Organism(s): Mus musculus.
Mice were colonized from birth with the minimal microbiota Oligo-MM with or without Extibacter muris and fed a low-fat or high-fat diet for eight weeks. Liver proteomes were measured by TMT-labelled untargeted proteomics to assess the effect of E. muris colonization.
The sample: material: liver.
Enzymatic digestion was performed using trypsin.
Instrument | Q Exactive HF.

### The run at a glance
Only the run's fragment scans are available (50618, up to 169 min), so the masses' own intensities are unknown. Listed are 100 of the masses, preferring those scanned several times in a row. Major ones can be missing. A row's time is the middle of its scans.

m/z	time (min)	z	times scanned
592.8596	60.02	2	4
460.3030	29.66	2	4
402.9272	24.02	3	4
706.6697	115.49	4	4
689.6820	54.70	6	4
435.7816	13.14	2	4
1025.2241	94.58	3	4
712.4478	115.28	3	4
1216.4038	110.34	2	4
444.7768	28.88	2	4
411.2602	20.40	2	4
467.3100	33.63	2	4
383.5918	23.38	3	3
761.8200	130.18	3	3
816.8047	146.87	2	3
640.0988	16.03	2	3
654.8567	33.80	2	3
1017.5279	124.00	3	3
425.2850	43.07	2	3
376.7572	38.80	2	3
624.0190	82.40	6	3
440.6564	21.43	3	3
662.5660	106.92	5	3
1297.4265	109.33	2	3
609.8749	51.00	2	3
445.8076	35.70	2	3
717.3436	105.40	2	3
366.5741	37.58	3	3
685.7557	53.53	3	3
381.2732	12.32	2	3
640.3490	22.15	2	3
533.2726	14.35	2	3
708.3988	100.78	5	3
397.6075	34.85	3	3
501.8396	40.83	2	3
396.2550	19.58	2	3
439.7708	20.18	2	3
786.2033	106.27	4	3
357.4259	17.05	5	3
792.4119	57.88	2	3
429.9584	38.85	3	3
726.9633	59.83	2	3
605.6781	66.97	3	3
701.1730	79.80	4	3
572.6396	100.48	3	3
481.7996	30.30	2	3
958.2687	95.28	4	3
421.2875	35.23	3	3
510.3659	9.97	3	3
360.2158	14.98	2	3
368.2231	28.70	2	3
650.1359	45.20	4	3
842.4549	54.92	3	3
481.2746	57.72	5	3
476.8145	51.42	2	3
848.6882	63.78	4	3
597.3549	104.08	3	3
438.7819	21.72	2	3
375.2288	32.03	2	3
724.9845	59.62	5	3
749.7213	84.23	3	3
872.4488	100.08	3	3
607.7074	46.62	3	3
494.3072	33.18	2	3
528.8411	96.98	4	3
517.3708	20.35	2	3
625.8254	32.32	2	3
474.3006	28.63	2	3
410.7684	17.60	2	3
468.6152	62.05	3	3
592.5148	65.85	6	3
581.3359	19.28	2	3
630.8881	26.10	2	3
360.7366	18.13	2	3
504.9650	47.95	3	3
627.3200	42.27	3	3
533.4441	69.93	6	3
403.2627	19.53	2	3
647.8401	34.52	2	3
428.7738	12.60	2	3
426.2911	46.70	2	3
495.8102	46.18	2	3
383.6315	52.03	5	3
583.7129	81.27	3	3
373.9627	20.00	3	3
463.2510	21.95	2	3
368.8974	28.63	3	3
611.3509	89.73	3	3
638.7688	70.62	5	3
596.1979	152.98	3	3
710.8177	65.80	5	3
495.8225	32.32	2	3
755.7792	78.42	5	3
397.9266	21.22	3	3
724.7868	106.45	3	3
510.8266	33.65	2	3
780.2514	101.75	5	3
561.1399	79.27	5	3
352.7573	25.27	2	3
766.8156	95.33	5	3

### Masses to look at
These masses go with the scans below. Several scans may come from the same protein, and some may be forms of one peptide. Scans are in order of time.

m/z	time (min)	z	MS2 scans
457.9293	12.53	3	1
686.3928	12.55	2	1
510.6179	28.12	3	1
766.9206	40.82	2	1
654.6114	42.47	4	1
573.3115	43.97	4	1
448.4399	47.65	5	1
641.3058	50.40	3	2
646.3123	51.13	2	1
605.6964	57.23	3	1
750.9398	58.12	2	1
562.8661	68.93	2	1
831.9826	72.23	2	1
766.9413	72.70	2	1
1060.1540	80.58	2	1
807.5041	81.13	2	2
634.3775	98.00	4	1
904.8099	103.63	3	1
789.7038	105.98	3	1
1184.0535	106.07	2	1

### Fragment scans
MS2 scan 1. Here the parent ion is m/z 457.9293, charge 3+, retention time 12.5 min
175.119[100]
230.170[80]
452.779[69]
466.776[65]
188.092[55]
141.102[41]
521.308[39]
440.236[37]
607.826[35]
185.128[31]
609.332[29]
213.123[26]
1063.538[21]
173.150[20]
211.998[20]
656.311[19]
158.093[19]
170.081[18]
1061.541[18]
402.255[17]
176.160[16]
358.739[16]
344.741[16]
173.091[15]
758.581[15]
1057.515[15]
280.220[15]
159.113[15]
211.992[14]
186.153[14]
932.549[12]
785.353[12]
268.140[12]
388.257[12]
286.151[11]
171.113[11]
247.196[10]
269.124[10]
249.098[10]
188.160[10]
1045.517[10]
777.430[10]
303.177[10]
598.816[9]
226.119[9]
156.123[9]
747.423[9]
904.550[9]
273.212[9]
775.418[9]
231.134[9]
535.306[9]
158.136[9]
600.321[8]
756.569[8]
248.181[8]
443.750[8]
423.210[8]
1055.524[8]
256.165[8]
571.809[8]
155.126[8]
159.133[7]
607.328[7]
Peak assignments:
- 175.12: y1
- 303.18: y2
- 440.24: y3
- 656.31: y5
- 785.35: y6
- 358.74: b2^2+
- 402.26: b3^2+
- 932.55: b4
- 466.78: b4^2+
- 535.31: b5^2+
- 158.09: y1-NH3
- 286.15: y2-NH3
- 423.21: y3-NH3
- 904.55: a4
- 230.17: cleaved tag
Best candidate: (+229.16)-K(+229.16)ESEHQR (firm, 99%)
Source protein: MICOS complex subunit Mic19 (Chchd3, Q9CRB9)

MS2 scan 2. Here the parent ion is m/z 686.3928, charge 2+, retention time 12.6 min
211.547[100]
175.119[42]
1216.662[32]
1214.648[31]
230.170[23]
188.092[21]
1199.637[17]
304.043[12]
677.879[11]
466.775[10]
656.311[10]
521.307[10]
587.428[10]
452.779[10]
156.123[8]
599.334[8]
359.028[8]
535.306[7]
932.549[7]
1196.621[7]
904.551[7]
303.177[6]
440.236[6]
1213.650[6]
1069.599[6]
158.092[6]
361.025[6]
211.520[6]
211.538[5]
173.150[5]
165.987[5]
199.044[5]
The same neutral mass as scan 1, in a different charge state and at about the same time. Recurring here: that scan's b4, b4^2+, b5^2+, y1, y2, y3 and y5.
Peak assignments:
- 175.12: y1
- 303.18: y2
- 440.24: y3
- 656.31: y5
- 587.43: b1
- 932.55: b4
- 466.78: b4^2+
- 1069.60: b5
- 535.31: b5^2+
- 599.33: b6^2+
- 158.09: y1-NH3
- 904.55: a4
- 677.88: p-NH3^2+
- 230.17: cleaved tag
Best candidate: (+229.16)-K(+229.16)ESEHQR (firm, 98%)
Source protein: MICOS complex subunit Mic19 (Chchd3, Q9CRB9)

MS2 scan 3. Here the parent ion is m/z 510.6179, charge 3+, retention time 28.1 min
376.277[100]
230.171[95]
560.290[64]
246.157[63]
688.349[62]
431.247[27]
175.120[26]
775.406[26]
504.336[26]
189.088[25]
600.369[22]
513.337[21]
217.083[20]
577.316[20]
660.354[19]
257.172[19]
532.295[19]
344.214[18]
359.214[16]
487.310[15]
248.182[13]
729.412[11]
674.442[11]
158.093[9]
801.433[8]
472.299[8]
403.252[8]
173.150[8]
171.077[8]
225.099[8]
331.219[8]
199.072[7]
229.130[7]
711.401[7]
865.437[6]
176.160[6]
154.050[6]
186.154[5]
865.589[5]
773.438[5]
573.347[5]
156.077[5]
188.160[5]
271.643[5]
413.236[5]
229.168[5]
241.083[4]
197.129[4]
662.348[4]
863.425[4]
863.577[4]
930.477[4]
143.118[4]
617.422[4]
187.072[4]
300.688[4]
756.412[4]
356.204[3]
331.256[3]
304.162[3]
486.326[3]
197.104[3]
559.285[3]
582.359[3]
Peak assignments:
- 376.28: y1
- 513.34: y2
- 257.17: y2^2+
- 600.37: y3
- 300.69: y3^2+
- 729.41: y4
- 344.21: b1
- 431.25: b2
- 560.29: b3
- 688.35: b4
- 801.43: b5
- 930.48: b6
- 582.36: y3-H2O
- 711.40: y4-H2O
- 356.20: y4-H2O^2+
- 413.24: b2-H2O
- 403.25: a2
- 532.30: a3
- 660.35: a4
- 773.44: a5
- 189.09: internal SE-CO
- 197.10: internal SH-CO
- 199.07: internal SE-H2O
- 217.08: internal SE
- 225.10: internal SH
- 230.17: cleaved tag
Best candidate: (+229.16)-NSEQIESHK(+229.16) (firm, 99%)
Source protein: Leucine-rich repeat flightless-interacting protein 1 (Lrrfip1, Q3UZ39)

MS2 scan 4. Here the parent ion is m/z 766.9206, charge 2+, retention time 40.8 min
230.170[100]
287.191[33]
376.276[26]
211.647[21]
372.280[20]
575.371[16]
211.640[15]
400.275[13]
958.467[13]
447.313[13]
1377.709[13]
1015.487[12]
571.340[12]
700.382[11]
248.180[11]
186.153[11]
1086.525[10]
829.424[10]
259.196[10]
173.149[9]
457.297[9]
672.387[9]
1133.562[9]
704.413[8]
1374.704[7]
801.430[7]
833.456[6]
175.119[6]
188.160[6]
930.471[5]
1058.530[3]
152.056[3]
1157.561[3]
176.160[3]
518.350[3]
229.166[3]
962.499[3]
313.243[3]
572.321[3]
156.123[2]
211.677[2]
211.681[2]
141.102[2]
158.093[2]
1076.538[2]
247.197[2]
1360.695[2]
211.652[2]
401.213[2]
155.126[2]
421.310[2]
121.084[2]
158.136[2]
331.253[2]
Peak assignments:
- 376.28: y1
- 447.31: y2
- 518.35: y3
- 575.37: y4
- 704.41: y5
- 833.46: y6
- 962.50: y7
- 1076.54: y8
- 1133.56: y9
- 287.19: b1
- 400.28: b2
- 457.30: b3
- 571.34: b4
- 700.38: b5
- 829.42: b6
- 958.47: b7
- 1015.49: b8
- 1086.53: b9
- 1157.56: b10
- 1058.53: y8-H2O
- 259.20: a1
- 372.28: a2
- 672.39: a5
- 801.43: a6
- 930.47: a7
- 230.17: cleaved tag
Best candidate: (+229.16)-GIGNEEEGAAK(+229.16) (firm, 99%)
Source protein: Interferon-inducible GTPase 1 (Iigp1, Q9QZ85)

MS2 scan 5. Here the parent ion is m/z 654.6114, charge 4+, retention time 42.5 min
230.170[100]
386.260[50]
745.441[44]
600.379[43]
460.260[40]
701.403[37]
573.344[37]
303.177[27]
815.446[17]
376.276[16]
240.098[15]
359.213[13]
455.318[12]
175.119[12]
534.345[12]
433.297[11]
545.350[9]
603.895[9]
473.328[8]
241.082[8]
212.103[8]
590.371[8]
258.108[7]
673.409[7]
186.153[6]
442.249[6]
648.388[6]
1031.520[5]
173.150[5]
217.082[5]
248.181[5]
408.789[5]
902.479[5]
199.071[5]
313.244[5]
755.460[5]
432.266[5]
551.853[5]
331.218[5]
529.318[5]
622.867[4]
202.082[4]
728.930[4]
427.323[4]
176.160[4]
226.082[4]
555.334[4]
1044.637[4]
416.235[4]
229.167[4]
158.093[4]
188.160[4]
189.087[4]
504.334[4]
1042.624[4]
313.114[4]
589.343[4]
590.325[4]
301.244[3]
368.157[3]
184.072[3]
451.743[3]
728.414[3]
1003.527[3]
Peak assignments:
- 376.28: y1
- 433.30: y2
- 534.35: y3
- 648.39: y4
- 745.44: y5
- 551.85: y6^2+
- 600.38: y7^2+
- 728.93: y9^2+
- 359.21: b1
- 460.26: b2
- 573.34: b3
- 701.40: b4
- 815.45: b5
- 902.48: b6
- 1031.52: b7
- 728.41: y5-NH3
- 442.25: b2-H2O
- 555.33: b3-H2O
- 331.22: a1
- 432.27: a2
- 545.35: a3
- 673.41: a4
- 1003.53: a7
- 184.07: internal NS-H2O
- 189.09: internal SE-CO
- 199.07: internal SE-H2O
- 202.08: internal NS
- 212.10: internal PN
- 217.08: internal SE
- 240.10: internal EQ-H2O
- 258.11: internal EQ
- 427.32: internal PK(+229.16)-CO
- 455.32: internal PK(+229.16)
- 230.17: cleaved tag
Best candidate: (+229.16)-ETLQNSEQEQPK(+229.16)PNTGK(+229.16) (firm, 99%)
Source protein: Leucine-rich repeat flightless-interacting protein 1 (Lrrfip1, Q3UZ39)

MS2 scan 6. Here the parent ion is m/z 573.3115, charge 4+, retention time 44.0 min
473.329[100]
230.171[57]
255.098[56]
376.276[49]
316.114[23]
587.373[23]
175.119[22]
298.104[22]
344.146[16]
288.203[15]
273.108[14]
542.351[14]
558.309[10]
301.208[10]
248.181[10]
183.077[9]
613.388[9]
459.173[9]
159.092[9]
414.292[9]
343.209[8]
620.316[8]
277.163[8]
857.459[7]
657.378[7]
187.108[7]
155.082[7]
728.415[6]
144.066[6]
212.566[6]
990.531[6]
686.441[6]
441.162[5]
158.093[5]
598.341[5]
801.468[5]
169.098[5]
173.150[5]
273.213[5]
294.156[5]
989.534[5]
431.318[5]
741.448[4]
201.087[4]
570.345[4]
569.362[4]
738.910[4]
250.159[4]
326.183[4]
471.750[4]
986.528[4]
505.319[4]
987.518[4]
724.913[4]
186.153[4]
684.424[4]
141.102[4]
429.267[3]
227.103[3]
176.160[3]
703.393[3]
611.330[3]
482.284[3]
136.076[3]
Peak assignments:
- 175.12: y1
- 343.21: y3
- 250.16: y4^2+
- 471.75: y8^2+
- 620.32: y11^2+
- 301.21: b1
- 414.29: b2
- 542.35: b3
- 613.39: b4
- 684.42: b5
- 741.45: b6
- 703.39: b13^2+
- 738.91: b14^2+
- 158.09: y1-NH3
- 326.18: y3-NH3
- 482.28: y4-NH3
- 611.33: y5-NH3
- 273.21: a1
- 159.09: Imm-W
- 230.17: cleaved tag
Best candidate: (+229.16)-ALQAAGPGRPAEGAWERPAR (good, 90%)
Source protein: C2orf72-like C-terminal domain-containing protein (2810459M11Rik, B7ZMV2)

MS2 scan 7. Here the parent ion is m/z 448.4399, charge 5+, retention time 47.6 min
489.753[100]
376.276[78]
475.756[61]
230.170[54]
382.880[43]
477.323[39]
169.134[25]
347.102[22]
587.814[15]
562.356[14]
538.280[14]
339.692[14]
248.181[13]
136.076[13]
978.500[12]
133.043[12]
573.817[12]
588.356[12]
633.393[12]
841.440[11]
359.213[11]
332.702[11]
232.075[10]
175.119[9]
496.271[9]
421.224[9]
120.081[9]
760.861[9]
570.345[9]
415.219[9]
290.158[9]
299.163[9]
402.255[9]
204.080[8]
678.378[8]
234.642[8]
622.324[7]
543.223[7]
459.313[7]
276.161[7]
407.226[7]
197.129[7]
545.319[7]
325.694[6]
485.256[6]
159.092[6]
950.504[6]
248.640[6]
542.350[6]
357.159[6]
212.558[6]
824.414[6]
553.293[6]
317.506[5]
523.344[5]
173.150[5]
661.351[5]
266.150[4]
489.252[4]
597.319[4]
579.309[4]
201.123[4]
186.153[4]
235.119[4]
Peak assignments:
- 376.28: y1
- 477.32: y2
- 678.38: b3
- 339.69: b3^2+
- 841.44: b4
- 421.22: b4^2+
- 978.50: b5
- 489.75: b5^2+
- 538.28: b6^2+
- 587.81: b7^2+
- 760.86: b10^2+
- 459.31: y2-H2O
- 588.36: y3-NH3
- 661.35: b3-NH3
- 824.41: b4-NH3
- 950.50: a5
- 169.13: internal PV-CO
- 197.13: internal PV
- 204.08: internal C(+57.02)A-CO
- 232.08: internal C(+57.02)A
- 235.12: internal HP
- 347.10: internal C(+57.02)AD
- 357.16: internal PVC(+57.02)
- 543.22: internal PVC(+57.02)AD
- 133.04: Imm-C(cam)
- 136.08: Imm-Y
- 230.17: cleaved tag
Best candidate: (+229.16)-RYEYHPVC(+57.02)ADLQTK(+229.16) (firm, 99%)
Source protein: MICOS complex subunit Mic19 (Chchd3, Q9CRB9)

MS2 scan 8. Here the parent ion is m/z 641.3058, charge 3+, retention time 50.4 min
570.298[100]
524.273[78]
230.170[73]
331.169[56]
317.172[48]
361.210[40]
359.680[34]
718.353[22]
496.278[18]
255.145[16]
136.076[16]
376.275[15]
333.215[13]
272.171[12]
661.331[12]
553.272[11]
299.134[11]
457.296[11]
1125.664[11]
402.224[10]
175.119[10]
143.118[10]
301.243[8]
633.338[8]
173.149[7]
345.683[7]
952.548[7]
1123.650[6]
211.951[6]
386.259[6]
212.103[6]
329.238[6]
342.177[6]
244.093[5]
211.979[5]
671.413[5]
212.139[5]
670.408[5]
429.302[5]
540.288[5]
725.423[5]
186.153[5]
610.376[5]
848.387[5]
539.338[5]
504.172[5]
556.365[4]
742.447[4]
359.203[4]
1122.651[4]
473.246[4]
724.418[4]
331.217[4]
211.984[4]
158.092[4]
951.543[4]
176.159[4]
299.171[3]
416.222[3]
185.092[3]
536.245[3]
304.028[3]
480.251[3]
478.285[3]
Peak assignments:
- 175.12: y1
- 272.17: y2
- 359.20: y3
- 473.25: y4
- 570.30: y5
- 848.39: y7
- 361.21: b1
- 524.27: b2
- 661.33: b3
- 331.17: b3^2+
- 718.35: b4
- 359.68: b4^2+
- 416.22: b5^2+
- 480.25: b6^2+
- 158.09: y1-NH3
- 255.15: y2-NH3
- 342.18: y3-NH3
- 553.27: y5-NH3
- 333.22: a1
- 496.28: a2
- 633.34: a3
- 185.09: internal SP
- 212.10: internal PN
- 244.09: internal QD
- 299.13: internal PNS
- 299.17: internal GIQ
- 136.08: Imm-Y
- 230.17: cleaved tag
Best candidate: (+229.16)-MYHGIQDYDPNSPR (firm, 99%)
Source protein: Phytanoyl-CoA dioxygenase, peroxisomal (Phyh, O35386)

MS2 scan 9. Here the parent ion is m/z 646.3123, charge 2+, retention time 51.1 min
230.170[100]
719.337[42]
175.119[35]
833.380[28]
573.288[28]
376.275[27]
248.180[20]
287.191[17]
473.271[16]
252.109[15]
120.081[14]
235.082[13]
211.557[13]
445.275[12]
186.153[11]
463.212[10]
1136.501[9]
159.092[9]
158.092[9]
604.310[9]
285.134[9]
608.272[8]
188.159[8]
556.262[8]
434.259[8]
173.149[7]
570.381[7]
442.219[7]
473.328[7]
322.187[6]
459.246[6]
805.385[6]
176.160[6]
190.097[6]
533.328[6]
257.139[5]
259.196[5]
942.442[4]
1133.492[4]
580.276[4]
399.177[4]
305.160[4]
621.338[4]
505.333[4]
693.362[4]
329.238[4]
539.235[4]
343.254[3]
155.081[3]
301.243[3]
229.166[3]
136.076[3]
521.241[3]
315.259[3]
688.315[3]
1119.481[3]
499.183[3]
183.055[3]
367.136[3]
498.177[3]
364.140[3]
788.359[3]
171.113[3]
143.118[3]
Peak assignments:
- 175.12: y1
- 322.19: y2
- 459.25: y3
- 573.29: y4
- 688.32: y5
- 287.19: b1
- 473.27: b2
- 604.31: b3
- 719.34: b4
- 833.38: b5
- 158.09: y1-NH3
- 305.16: y2-NH3
- 442.22: y3-NH3
- 556.26: y4-NH3
- 259.20: a1
- 445.28: a2
- 805.39: a5
- 252.11: internal NH
- 257.14: internal HF-CO
- 285.13: internal HF
- 367.14: internal DNH
- 399.18: internal NHF
- 498.18: internal MDNH
- 120.08: Imm-F
- 159.09: Imm-W
- 230.17: cleaved tag
Best candidate: (+229.16)-GWMDNHFR (firm, 99%)
Source protein: Apolipoprotein C-III (Apoc3, P33622)

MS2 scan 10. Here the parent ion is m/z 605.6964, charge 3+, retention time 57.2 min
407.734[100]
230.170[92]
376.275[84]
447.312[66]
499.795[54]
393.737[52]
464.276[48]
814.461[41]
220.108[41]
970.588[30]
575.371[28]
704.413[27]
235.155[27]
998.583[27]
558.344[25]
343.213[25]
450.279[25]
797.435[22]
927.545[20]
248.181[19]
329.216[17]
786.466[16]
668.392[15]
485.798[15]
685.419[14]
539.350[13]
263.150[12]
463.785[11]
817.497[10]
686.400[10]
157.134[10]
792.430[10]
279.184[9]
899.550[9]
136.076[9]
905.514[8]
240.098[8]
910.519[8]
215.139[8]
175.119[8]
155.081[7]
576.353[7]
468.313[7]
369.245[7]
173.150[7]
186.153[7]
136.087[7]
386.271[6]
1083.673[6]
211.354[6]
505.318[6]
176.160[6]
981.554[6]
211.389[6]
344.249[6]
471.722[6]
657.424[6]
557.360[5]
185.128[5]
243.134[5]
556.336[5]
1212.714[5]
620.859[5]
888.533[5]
Peak assignments:
- 376.28: y1
- 447.31: y2
- 575.37: y3
- 704.41: y4
- 817.50: y5
- 888.53: y6
- 386.27: b1
- 685.42: b4
- 343.21: b4^2+
- 814.46: b5
- 407.73: b5^2+
- 927.55: b6
- 464.28: b6^2+
- 998.58: b7
- 499.80: b7^2+
- 556.34: b8^2+
- 620.86: b9^2+
- 557.36: y3-H2O
- 558.34: y3-NH3
- 686.40: y4-H2O
- 468.31: b2-NH3
- 539.35: b3-NH3
- 668.39: b4-NH3
- 797.44: b5-NH3
- 910.52: b6-NH3
- 981.55: b7-NH3
- 657.42: a4
- 786.47: a5
- 899.55: a6
- 970.59: a7
- 157.13: internal LA-CO
- 185.13: internal LA
- 215.14: internal EL-CO
- 243.13: internal EL
- 230.17: cleaved tag
Best candidate: (+229.16)-RVAEELALEQAK(+229.16) (firm, 99%)
Source protein: MICOS complex subunit Mic19 (Chchd3, Q9CRB9)

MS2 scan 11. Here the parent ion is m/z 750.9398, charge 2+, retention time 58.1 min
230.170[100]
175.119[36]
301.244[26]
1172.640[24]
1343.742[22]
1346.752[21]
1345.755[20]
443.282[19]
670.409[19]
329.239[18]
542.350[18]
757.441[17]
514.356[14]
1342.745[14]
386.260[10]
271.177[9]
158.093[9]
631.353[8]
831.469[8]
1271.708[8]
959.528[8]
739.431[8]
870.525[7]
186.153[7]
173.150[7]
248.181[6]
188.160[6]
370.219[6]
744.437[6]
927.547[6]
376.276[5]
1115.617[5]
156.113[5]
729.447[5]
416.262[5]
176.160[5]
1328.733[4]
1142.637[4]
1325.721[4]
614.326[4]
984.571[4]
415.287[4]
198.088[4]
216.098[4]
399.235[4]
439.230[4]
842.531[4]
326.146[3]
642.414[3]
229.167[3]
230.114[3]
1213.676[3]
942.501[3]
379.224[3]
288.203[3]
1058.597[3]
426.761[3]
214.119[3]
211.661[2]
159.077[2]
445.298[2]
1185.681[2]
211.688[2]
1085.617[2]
Peak assignments:
- 175.12: y1
- 288.20: y2
- 416.26: y4
- 631.35: y7
- 744.44: y8
- 831.47: y9
- 959.53: y10
- 1058.60: y11
- 1115.62: y12
- 1172.64: y13
- 329.24: b1
- 386.26: b2
- 443.28: b3
- 542.35: b4
- 670.41: b5
- 757.44: b6
- 870.53: b7
- 927.55: b8
- 984.57: b9
- 1085.62: b10
- 1142.64: b11
- 1213.68: b12
- 158.09: y1-NH3
- 271.18: y2-NH3
- 399.24: y4-NH3
- 614.33: y7-NH3
- 942.50: y10-NH3
- 739.43: b6-H2O
- 301.24: a1
- 415.29: a3
- 514.36: a4
- 642.41: a5
- 729.45: a6
- 842.53: a7
- 1185.68: a12
- 159.08: internal GT
- 198.09: internal QS-H2O
- 214.12: internal GGV
- 216.10: internal QS
- 230.11: internal TGA
- 230.17: cleaved tag
Best candidate: (+229.16)-VGGVQSLGGTGALR (firm, 99%)
Source protein: Aspartate aminotransferase, cytoplasmic (Got1, P05201)

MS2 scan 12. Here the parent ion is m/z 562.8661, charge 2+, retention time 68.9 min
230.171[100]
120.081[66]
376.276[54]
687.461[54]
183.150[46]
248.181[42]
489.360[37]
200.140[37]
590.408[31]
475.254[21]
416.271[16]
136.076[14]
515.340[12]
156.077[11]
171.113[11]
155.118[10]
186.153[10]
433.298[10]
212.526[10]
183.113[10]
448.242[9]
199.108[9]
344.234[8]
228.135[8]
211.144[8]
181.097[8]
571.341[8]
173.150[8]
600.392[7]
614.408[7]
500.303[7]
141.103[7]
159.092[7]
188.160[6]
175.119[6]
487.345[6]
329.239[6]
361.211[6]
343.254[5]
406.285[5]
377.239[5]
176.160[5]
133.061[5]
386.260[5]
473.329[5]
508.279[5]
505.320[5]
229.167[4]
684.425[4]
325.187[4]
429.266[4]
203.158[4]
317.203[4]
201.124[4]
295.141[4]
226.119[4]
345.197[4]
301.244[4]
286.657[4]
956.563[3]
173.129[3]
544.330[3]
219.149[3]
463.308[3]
Peak assignments:
- 376.28: y1
- 489.36: y2
- 590.41: y3
- 687.46: y4
- 344.23: y4^2+
- 228.14: b2
- 325.19: b3
- 200.14: a2
- 230.17: cleaved tag
Best candidate: NIPIPTLK(+229.16) (firm, 99%)
Source protein: Tropomodulin-3 (Tmod3, Q9JHJ0) (or a close relative)

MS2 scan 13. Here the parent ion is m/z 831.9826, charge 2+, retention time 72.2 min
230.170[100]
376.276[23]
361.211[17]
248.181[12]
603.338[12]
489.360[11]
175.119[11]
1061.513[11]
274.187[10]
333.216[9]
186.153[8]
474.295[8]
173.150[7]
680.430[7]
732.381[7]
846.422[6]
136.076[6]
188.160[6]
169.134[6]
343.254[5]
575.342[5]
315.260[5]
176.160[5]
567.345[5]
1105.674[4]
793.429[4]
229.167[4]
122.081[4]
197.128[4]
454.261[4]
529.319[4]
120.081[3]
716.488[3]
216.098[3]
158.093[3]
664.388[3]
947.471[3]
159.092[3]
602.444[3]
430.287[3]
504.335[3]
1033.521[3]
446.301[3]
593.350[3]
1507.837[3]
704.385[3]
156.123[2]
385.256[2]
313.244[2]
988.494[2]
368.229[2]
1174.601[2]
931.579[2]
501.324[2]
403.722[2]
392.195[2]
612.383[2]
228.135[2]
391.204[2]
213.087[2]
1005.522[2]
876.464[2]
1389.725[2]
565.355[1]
Peak assignments:
- 376.28: y1
- 489.36: y2
- 602.44: y3
- 716.49: y4
- 931.58: y6
- 361.21: b1
- 474.30: b2
- 603.34: b3
- 732.38: b4
- 846.42: b5
- 947.47: b6
- 1061.51: b7
- 1174.60: b8
- 333.22: a1
- 446.30: a2
- 575.34: a3
- 704.39: a4
- 1033.52: a7
- 230.17: cleaved tag
Best candidate: (+229.16)-MLEENTNILK(+229.16) (firm, 99%)
Source protein: Tropomodulin-3 (Tmod3, Q9JHJ0)

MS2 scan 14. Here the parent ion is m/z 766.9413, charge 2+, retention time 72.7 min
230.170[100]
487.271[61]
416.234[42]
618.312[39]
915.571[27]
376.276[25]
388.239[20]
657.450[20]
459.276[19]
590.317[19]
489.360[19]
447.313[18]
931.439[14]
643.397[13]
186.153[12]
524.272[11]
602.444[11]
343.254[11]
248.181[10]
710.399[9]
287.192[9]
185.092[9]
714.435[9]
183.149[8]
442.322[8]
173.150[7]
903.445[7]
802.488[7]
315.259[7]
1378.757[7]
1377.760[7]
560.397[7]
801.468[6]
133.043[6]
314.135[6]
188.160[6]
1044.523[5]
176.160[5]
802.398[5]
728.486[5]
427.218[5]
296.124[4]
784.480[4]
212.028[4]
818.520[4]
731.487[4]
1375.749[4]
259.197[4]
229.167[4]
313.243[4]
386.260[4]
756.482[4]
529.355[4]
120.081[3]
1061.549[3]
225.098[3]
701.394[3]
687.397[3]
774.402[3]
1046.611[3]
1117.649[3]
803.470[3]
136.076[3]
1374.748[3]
Peak assignments:
- 489.36: y2
- 602.44: y3
- 731.49: y4
- 818.52: y5
- 915.57: y6
- 1046.61: y7
- 1117.65: y8
- 287.19: b1
- 416.23: b2
- 487.27: b3
- 618.31: b4
- 802.40: b6
- 931.44: b7
- 1044.52: b8
- 701.39: b9^2+
- 259.20: a1
- 388.24: a2
- 459.28: a3
- 590.32: a4
- 774.40: a6
- 903.45: a7
- 185.09: internal PS
- 296.12: internal PSE-H2O
- 314.14: internal PSE
- 427.22: internal PSEL
- 784.48: internal PSELK(+229.16)
- 230.17: cleaved tag
Best candidate: (+229.16)-GEAMPSELK(+229.16)L (firm, 99%)
Source protein: Glyoxylate reductase/hydroxypyruvate reductase (Grhpr, Q91Z53)

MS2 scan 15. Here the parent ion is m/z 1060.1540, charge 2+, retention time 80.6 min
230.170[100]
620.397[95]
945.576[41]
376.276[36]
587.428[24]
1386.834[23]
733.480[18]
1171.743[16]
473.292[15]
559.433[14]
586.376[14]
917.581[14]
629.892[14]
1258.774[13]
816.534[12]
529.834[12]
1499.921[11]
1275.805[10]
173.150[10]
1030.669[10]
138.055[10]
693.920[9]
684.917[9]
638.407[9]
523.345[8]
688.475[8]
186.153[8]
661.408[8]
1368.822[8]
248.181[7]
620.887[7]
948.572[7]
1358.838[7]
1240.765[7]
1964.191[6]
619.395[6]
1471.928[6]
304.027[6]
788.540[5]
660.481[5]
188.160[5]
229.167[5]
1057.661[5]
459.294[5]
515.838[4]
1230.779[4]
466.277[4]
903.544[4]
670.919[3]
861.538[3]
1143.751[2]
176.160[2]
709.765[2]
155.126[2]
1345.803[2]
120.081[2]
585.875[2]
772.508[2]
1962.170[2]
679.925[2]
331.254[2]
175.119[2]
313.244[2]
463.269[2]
Peak assignments:
- 376.28: y1
- 523.35: y2
- 620.40: y3
- 733.48: y4
- 861.54: y5
- 948.57: y6
- 587.43: b1
- 688.48: b2
- 816.53: b3
- 945.58: b4
- 1171.74: b6
- 586.38: b6^2+
- 1258.77: b7
- 629.89: b7^2+
- 1386.83: b8
- 693.92: b8^2+
- 1499.92: b9
- 466.28: y6-NH3^2+
- 1240.77: b7-H2O
- 620.89: b7-H2O^2+
- 1368.82: b8-H2O
- 684.92: b8-H2O^2+
- 559.43: a1
- 660.48: a2
- 788.54: a3
- 917.58: a4
- 1143.75: a6
- 1230.78: a7
- 1358.84: a8
- 1471.93: a9
- 120.08: Imm-F
- 230.17: cleaved tag
Best candidate: (+229.16)-K(+229.16)TQEILSQLPFK(+229.16) (firm, 99%)
Source protein: Glutaredoxin-1 (Glrx, Q9QUH0)

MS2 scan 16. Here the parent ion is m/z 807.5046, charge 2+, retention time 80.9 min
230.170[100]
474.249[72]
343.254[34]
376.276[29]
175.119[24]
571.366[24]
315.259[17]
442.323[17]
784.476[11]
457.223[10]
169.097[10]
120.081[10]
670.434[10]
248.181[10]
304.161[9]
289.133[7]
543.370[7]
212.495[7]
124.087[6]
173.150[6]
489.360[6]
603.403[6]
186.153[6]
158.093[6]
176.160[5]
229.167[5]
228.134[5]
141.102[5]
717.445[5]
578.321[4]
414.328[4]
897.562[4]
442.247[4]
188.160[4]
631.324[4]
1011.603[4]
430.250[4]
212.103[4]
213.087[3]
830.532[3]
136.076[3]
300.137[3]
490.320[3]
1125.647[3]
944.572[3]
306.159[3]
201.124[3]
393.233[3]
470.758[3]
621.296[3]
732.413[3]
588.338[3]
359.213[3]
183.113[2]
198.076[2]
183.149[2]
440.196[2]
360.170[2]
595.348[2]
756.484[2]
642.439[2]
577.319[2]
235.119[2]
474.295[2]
Peak assignments:
- 376.28: y1
- 489.36: y2
- 603.40: y3
- 717.45: y4
- 830.53: y5
- 944.57: y6
- 343.25: b1
- 442.32: b2
- 571.37: b3
- 670.43: b4
- 784.48: b5
- 897.56: b6
- 1011.60: b7
- 1125.65: b8
- 315.26: a1
- 414.33: a2
- 543.37: a3
- 642.44: a4
- 756.48: a5
- 230.17: cleaved tag
Best candidate: (+229.16)-LVEVNLNNIK(+229.16) (firm, 99%)
Source protein: Tropomodulin-3 (Tmod3, Q9JHJ0)

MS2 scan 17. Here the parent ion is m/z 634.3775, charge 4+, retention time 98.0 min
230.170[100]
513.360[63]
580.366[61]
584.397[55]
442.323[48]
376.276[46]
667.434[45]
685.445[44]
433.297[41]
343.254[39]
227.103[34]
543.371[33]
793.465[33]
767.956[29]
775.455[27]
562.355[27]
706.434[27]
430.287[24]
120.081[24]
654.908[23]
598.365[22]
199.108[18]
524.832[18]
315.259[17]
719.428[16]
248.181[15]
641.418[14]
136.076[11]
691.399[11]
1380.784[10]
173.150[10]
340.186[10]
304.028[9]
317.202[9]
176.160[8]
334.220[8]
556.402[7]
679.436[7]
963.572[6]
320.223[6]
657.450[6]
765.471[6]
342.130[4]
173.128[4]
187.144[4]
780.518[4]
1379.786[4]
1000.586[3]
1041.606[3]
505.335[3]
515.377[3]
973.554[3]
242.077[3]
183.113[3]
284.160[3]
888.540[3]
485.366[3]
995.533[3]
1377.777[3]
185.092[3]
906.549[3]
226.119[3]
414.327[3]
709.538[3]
Peak assignments:
- 376.28: y1
- 562.36: y2
- 691.40: y3
- 524.83: y4^2+
- 598.37: y5^2+
- 654.91: y6^2+
- 719.43: y7^2+
- 767.96: y8^2+
- 343.25: b1
- 442.32: b2
- 513.36: b3
- 584.40: b4
- 685.45: b5
- 1000.59: b8
- 667.43: b5-H2O
- 780.52: b6-H2O
- 315.26: a1
- 414.33: a2
- 485.37: a3
- 556.40: a4
- 657.45: a5
- 199.11: internal PE-CO
- 227.10: internal PE
- 340.19: internal PEL
- 342.13: internal DPE
- 505.34: internal FK(+229.16)
- 973.55: internal PELFK(+229.16)E
- 120.08: Imm-F
- 230.17: cleaved tag
Best candidate: (+229.16)-IVAATLSDPELFK(+229.16)EWK(+229.16) (firm, 99%)
Source protein: Aspartate aminotransferase, cytoplasmic (Got1, P05201)

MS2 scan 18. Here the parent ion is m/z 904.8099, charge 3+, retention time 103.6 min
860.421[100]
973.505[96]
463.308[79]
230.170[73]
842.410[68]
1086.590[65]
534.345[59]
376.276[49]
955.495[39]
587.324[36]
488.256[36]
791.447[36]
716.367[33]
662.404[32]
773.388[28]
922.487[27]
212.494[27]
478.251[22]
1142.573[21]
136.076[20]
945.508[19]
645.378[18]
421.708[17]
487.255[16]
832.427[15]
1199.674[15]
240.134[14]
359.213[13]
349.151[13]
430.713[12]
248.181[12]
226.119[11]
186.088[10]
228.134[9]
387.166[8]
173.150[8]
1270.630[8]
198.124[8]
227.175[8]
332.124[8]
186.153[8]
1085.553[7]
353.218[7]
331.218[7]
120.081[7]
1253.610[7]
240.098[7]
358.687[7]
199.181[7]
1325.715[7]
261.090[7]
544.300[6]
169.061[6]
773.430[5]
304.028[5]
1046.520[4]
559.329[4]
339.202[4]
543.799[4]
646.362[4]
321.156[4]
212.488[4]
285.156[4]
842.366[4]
Peak assignments:
- 376.28: y1
- 463.31: y2
- 534.35: y3
- 662.40: y4
- 791.45: y5
- 922.49: y6
- 1085.55: y7
- 1142.57: y8
- 1270.63: y9
- 359.21: b1
- 488.26: b2
- 587.32: b3
- 716.37: b4
- 773.39: b5
- 860.42: b6
- 973.51: b7
- 1086.59: b8
- 1199.67: b9
- 645.38: y4-NH3
- 773.43: y5-H2O
- 1253.61: y9-NH3
- 842.41: b6-H2O
- 955.50: b7-H2O
- 1325.72: b11-H2O
- 331.22: a1
- 559.33: a3
- 832.43: a6
- 945.51: a7
- 186.09: internal QG
- 199.18: internal LL-CO
- 227.18: internal LL
- 228.13: internal VQ
- 261.09: internal ME
- 285.16: internal VQG
- 349.15: internal QGY
- 136.08: Imm-Y
- 230.17: cleaved tag
Best candidate: (+229.16)-EEVEGSLLLGSVQGYMEQASK(+229.16) (firm, 99%)
Source protein: Apolipoprotein C-III (Apoc3, P33622)

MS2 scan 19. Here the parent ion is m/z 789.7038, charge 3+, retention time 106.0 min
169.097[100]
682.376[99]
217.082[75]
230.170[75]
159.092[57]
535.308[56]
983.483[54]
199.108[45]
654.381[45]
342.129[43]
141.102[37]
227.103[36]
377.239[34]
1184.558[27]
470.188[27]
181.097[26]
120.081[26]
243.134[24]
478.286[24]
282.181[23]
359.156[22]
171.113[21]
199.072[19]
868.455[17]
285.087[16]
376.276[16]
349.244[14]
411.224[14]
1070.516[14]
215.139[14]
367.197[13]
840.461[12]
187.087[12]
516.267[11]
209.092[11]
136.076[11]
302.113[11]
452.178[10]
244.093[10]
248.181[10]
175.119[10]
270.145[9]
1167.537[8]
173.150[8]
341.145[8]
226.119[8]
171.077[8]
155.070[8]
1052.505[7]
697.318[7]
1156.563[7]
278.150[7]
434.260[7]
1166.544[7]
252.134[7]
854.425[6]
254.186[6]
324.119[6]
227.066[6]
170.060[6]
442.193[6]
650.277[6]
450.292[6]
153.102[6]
Peak assignments:
- 516.27: y5
- 377.24: b1
- 478.29: b2
- 535.31: b3
- 682.38: b4
- 868.46: b5
- 983.48: b6
- 1070.52: b7
- 1184.56: b8
- 217.08: y2-H2O
- 1052.51: b7-H2O
- 1166.54: b8-H2O
- 1167.54: b8-NH3
- 349.24: a1
- 450.29: a2
- 654.38: a4
- 840.46: a5
- 1156.56: a8
- 252.13: internal TPA-H2O
- 270.15: internal TPA
- 282.18: internal PAI
- 324.12: internal PED-H2O
- 341.15: internal NPE
- 342.13: internal PED
- 367.20: internal PTPA
- 411.22: internal PAIE
- 442.19: internal DQPT
- 470.19: internal PEDQ
- 120.08: Imm-F
- 159.09: Imm-W
- 230.17: cleaved tag
Best candidate: (+229.16)-FTGFWDSNPEDQPTPAIES (firm, 99%)
Source protein: Apolipoprotein C-III (Apoc3, P33622)

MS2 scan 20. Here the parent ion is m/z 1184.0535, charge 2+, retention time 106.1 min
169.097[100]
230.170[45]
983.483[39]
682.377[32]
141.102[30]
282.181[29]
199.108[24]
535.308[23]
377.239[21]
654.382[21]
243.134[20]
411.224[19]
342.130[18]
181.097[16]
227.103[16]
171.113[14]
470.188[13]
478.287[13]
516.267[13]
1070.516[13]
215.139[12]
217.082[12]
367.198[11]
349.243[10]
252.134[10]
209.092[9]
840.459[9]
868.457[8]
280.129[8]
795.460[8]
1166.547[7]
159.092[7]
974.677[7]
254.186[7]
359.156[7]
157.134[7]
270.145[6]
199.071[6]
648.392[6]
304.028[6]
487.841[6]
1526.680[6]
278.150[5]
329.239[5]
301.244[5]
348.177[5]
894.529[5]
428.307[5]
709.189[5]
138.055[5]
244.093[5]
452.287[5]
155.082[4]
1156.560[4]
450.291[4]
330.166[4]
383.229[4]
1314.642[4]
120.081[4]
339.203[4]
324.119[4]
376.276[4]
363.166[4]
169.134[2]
Same neutral mass as scan 19, at another charge and at about the same time. The peaks in common include that scan's b1, b2, b3, b4, b5, b6, b7 and y5.
Peak assignments:
- 348.18: y3
- 516.27: y5
- 377.24: b1
- 478.29: b2
- 535.31: b3
- 682.38: b4
- 868.46: b5
- 983.48: b6
- 1070.52: b7
- 217.08: y2-H2O
- 330.17: y3-H2O
- 1166.55: b8-H2O
- 349.24: a1
- 450.29: a2
- 654.38: a4
- 840.46: a5
- 252.13: internal TPA-H2O
- 270.15: internal TPA
- 282.18: internal PAI
- 324.12: internal PED-H2O
- 342.13: internal PED
- 367.20: internal PTPA
- 383.23: internal TPAI
- 411.22: internal PAIE
- 470.19: internal PEDQ
- 120.08: Imm-F
- 159.09: Imm-W
- 230.17: cleaved tag
Best candidate: (+229.16)-FTGFWDSNPEDQPTPAIES (firm, 99%)
Source protein: Apolipoprotein C-III (Apoc3, P33622)

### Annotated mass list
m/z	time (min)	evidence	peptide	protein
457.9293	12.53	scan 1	(+229.16)-K(+229.16)ESEHQR	Chchd3
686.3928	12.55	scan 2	(+229.16)-K(+229.16)ESEHQR	Chchd3
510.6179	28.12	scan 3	(+229.16)-NSEQIESHK(+229.16)	Lrrfip1
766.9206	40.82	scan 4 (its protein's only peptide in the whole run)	(+229.16)-GIGNEEEGAAK(+229.16)	Iigp1 (rests on one peptide)
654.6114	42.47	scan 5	(+229.16)-ETLQNSEQEQPK(+229.16)PNTGK(+229.16)	Lrrfip1
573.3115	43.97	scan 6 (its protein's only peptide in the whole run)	(+229.16)-ALQAAGPGRPAEGAWERPAR	C2orf72-like C-terminal domain-containing protein (B7ZMV2) (rests on one peptide)
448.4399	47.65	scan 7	(+229.16)-RYEYHPVC(+57.02)ADLQTK(+229.16)	Chchd3
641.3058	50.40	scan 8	(+229.16)-MYHGIQDYDPNSPR	Phyh
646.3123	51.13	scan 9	(+229.16)-GWMDNHFR	Apoc3
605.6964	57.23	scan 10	(+229.16)-RVAEELALEQAK(+229.16)	Chchd3
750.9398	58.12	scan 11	(+229.16)-VGGVQSLGGTGALR	Got1
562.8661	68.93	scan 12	NIPIPTLK(+229.16)	Tmod3 (or a close relative)
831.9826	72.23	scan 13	(+229.16)-MLEENTNILK(+229.16)	Tmod3
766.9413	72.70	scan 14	(+229.16)-GEAMPSELK(+229.16)L	Grhpr
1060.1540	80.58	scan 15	(+229.16)-K(+229.16)TQEILSQLPFK(+229.16)	Glrx
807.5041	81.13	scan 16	(+229.16)-LVEVNLNNIK(+229.16)	Tmod3
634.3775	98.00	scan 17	(+229.16)-IVAATLSDPELFK(+229.16)EWK(+229.16)	Got1
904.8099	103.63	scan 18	(+229.16)-EEVEGSLLLGSVQGYMEQASK(+229.16)	Apoc3
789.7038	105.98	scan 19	(+229.16)-FTGFWDSNPEDQPTPAIES	Apoc3
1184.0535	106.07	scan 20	(+229.16)-FTGFWDSNPEDQPTPAIES	Apoc3

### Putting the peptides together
- Scans 1, 2, 7 and 10: 3 peptides of MICOS complex subunit Mic19 (Chchd3, Q9CRB9). These scans cover residues 65-83 and 176-189 of its 227 residues.
- Scans 3 and 5: 2 peptides of Leucine-rich repeat flightless-interacting protein 1 (Lrrfip1, Q3UZ39). These scans cover residues 260-276 and 328-336 of its 729 residues.
- Scans 9, 18, 19 and 20: 3 peptides of Apolipoprotein C-III (Apoc3, P33622). These scans cover residues 21-41, 61-68 and 81-99 of its 99 residues.
- Scans 11 and 17: 2 peptides of Aspartate aminotransferase, cytoplasmic (Got1, P05201). These scans cover residues 101-114 and 306-321 of its 413 residues.
- Scans 12, 13 and 16: 3 peptides of Tropomodulin-3 (Tmod3, Q9JHJ0). These scans cover residues 200-217 and 308-317 of its 352 residues. 1 of the peptides could also come from a close relative.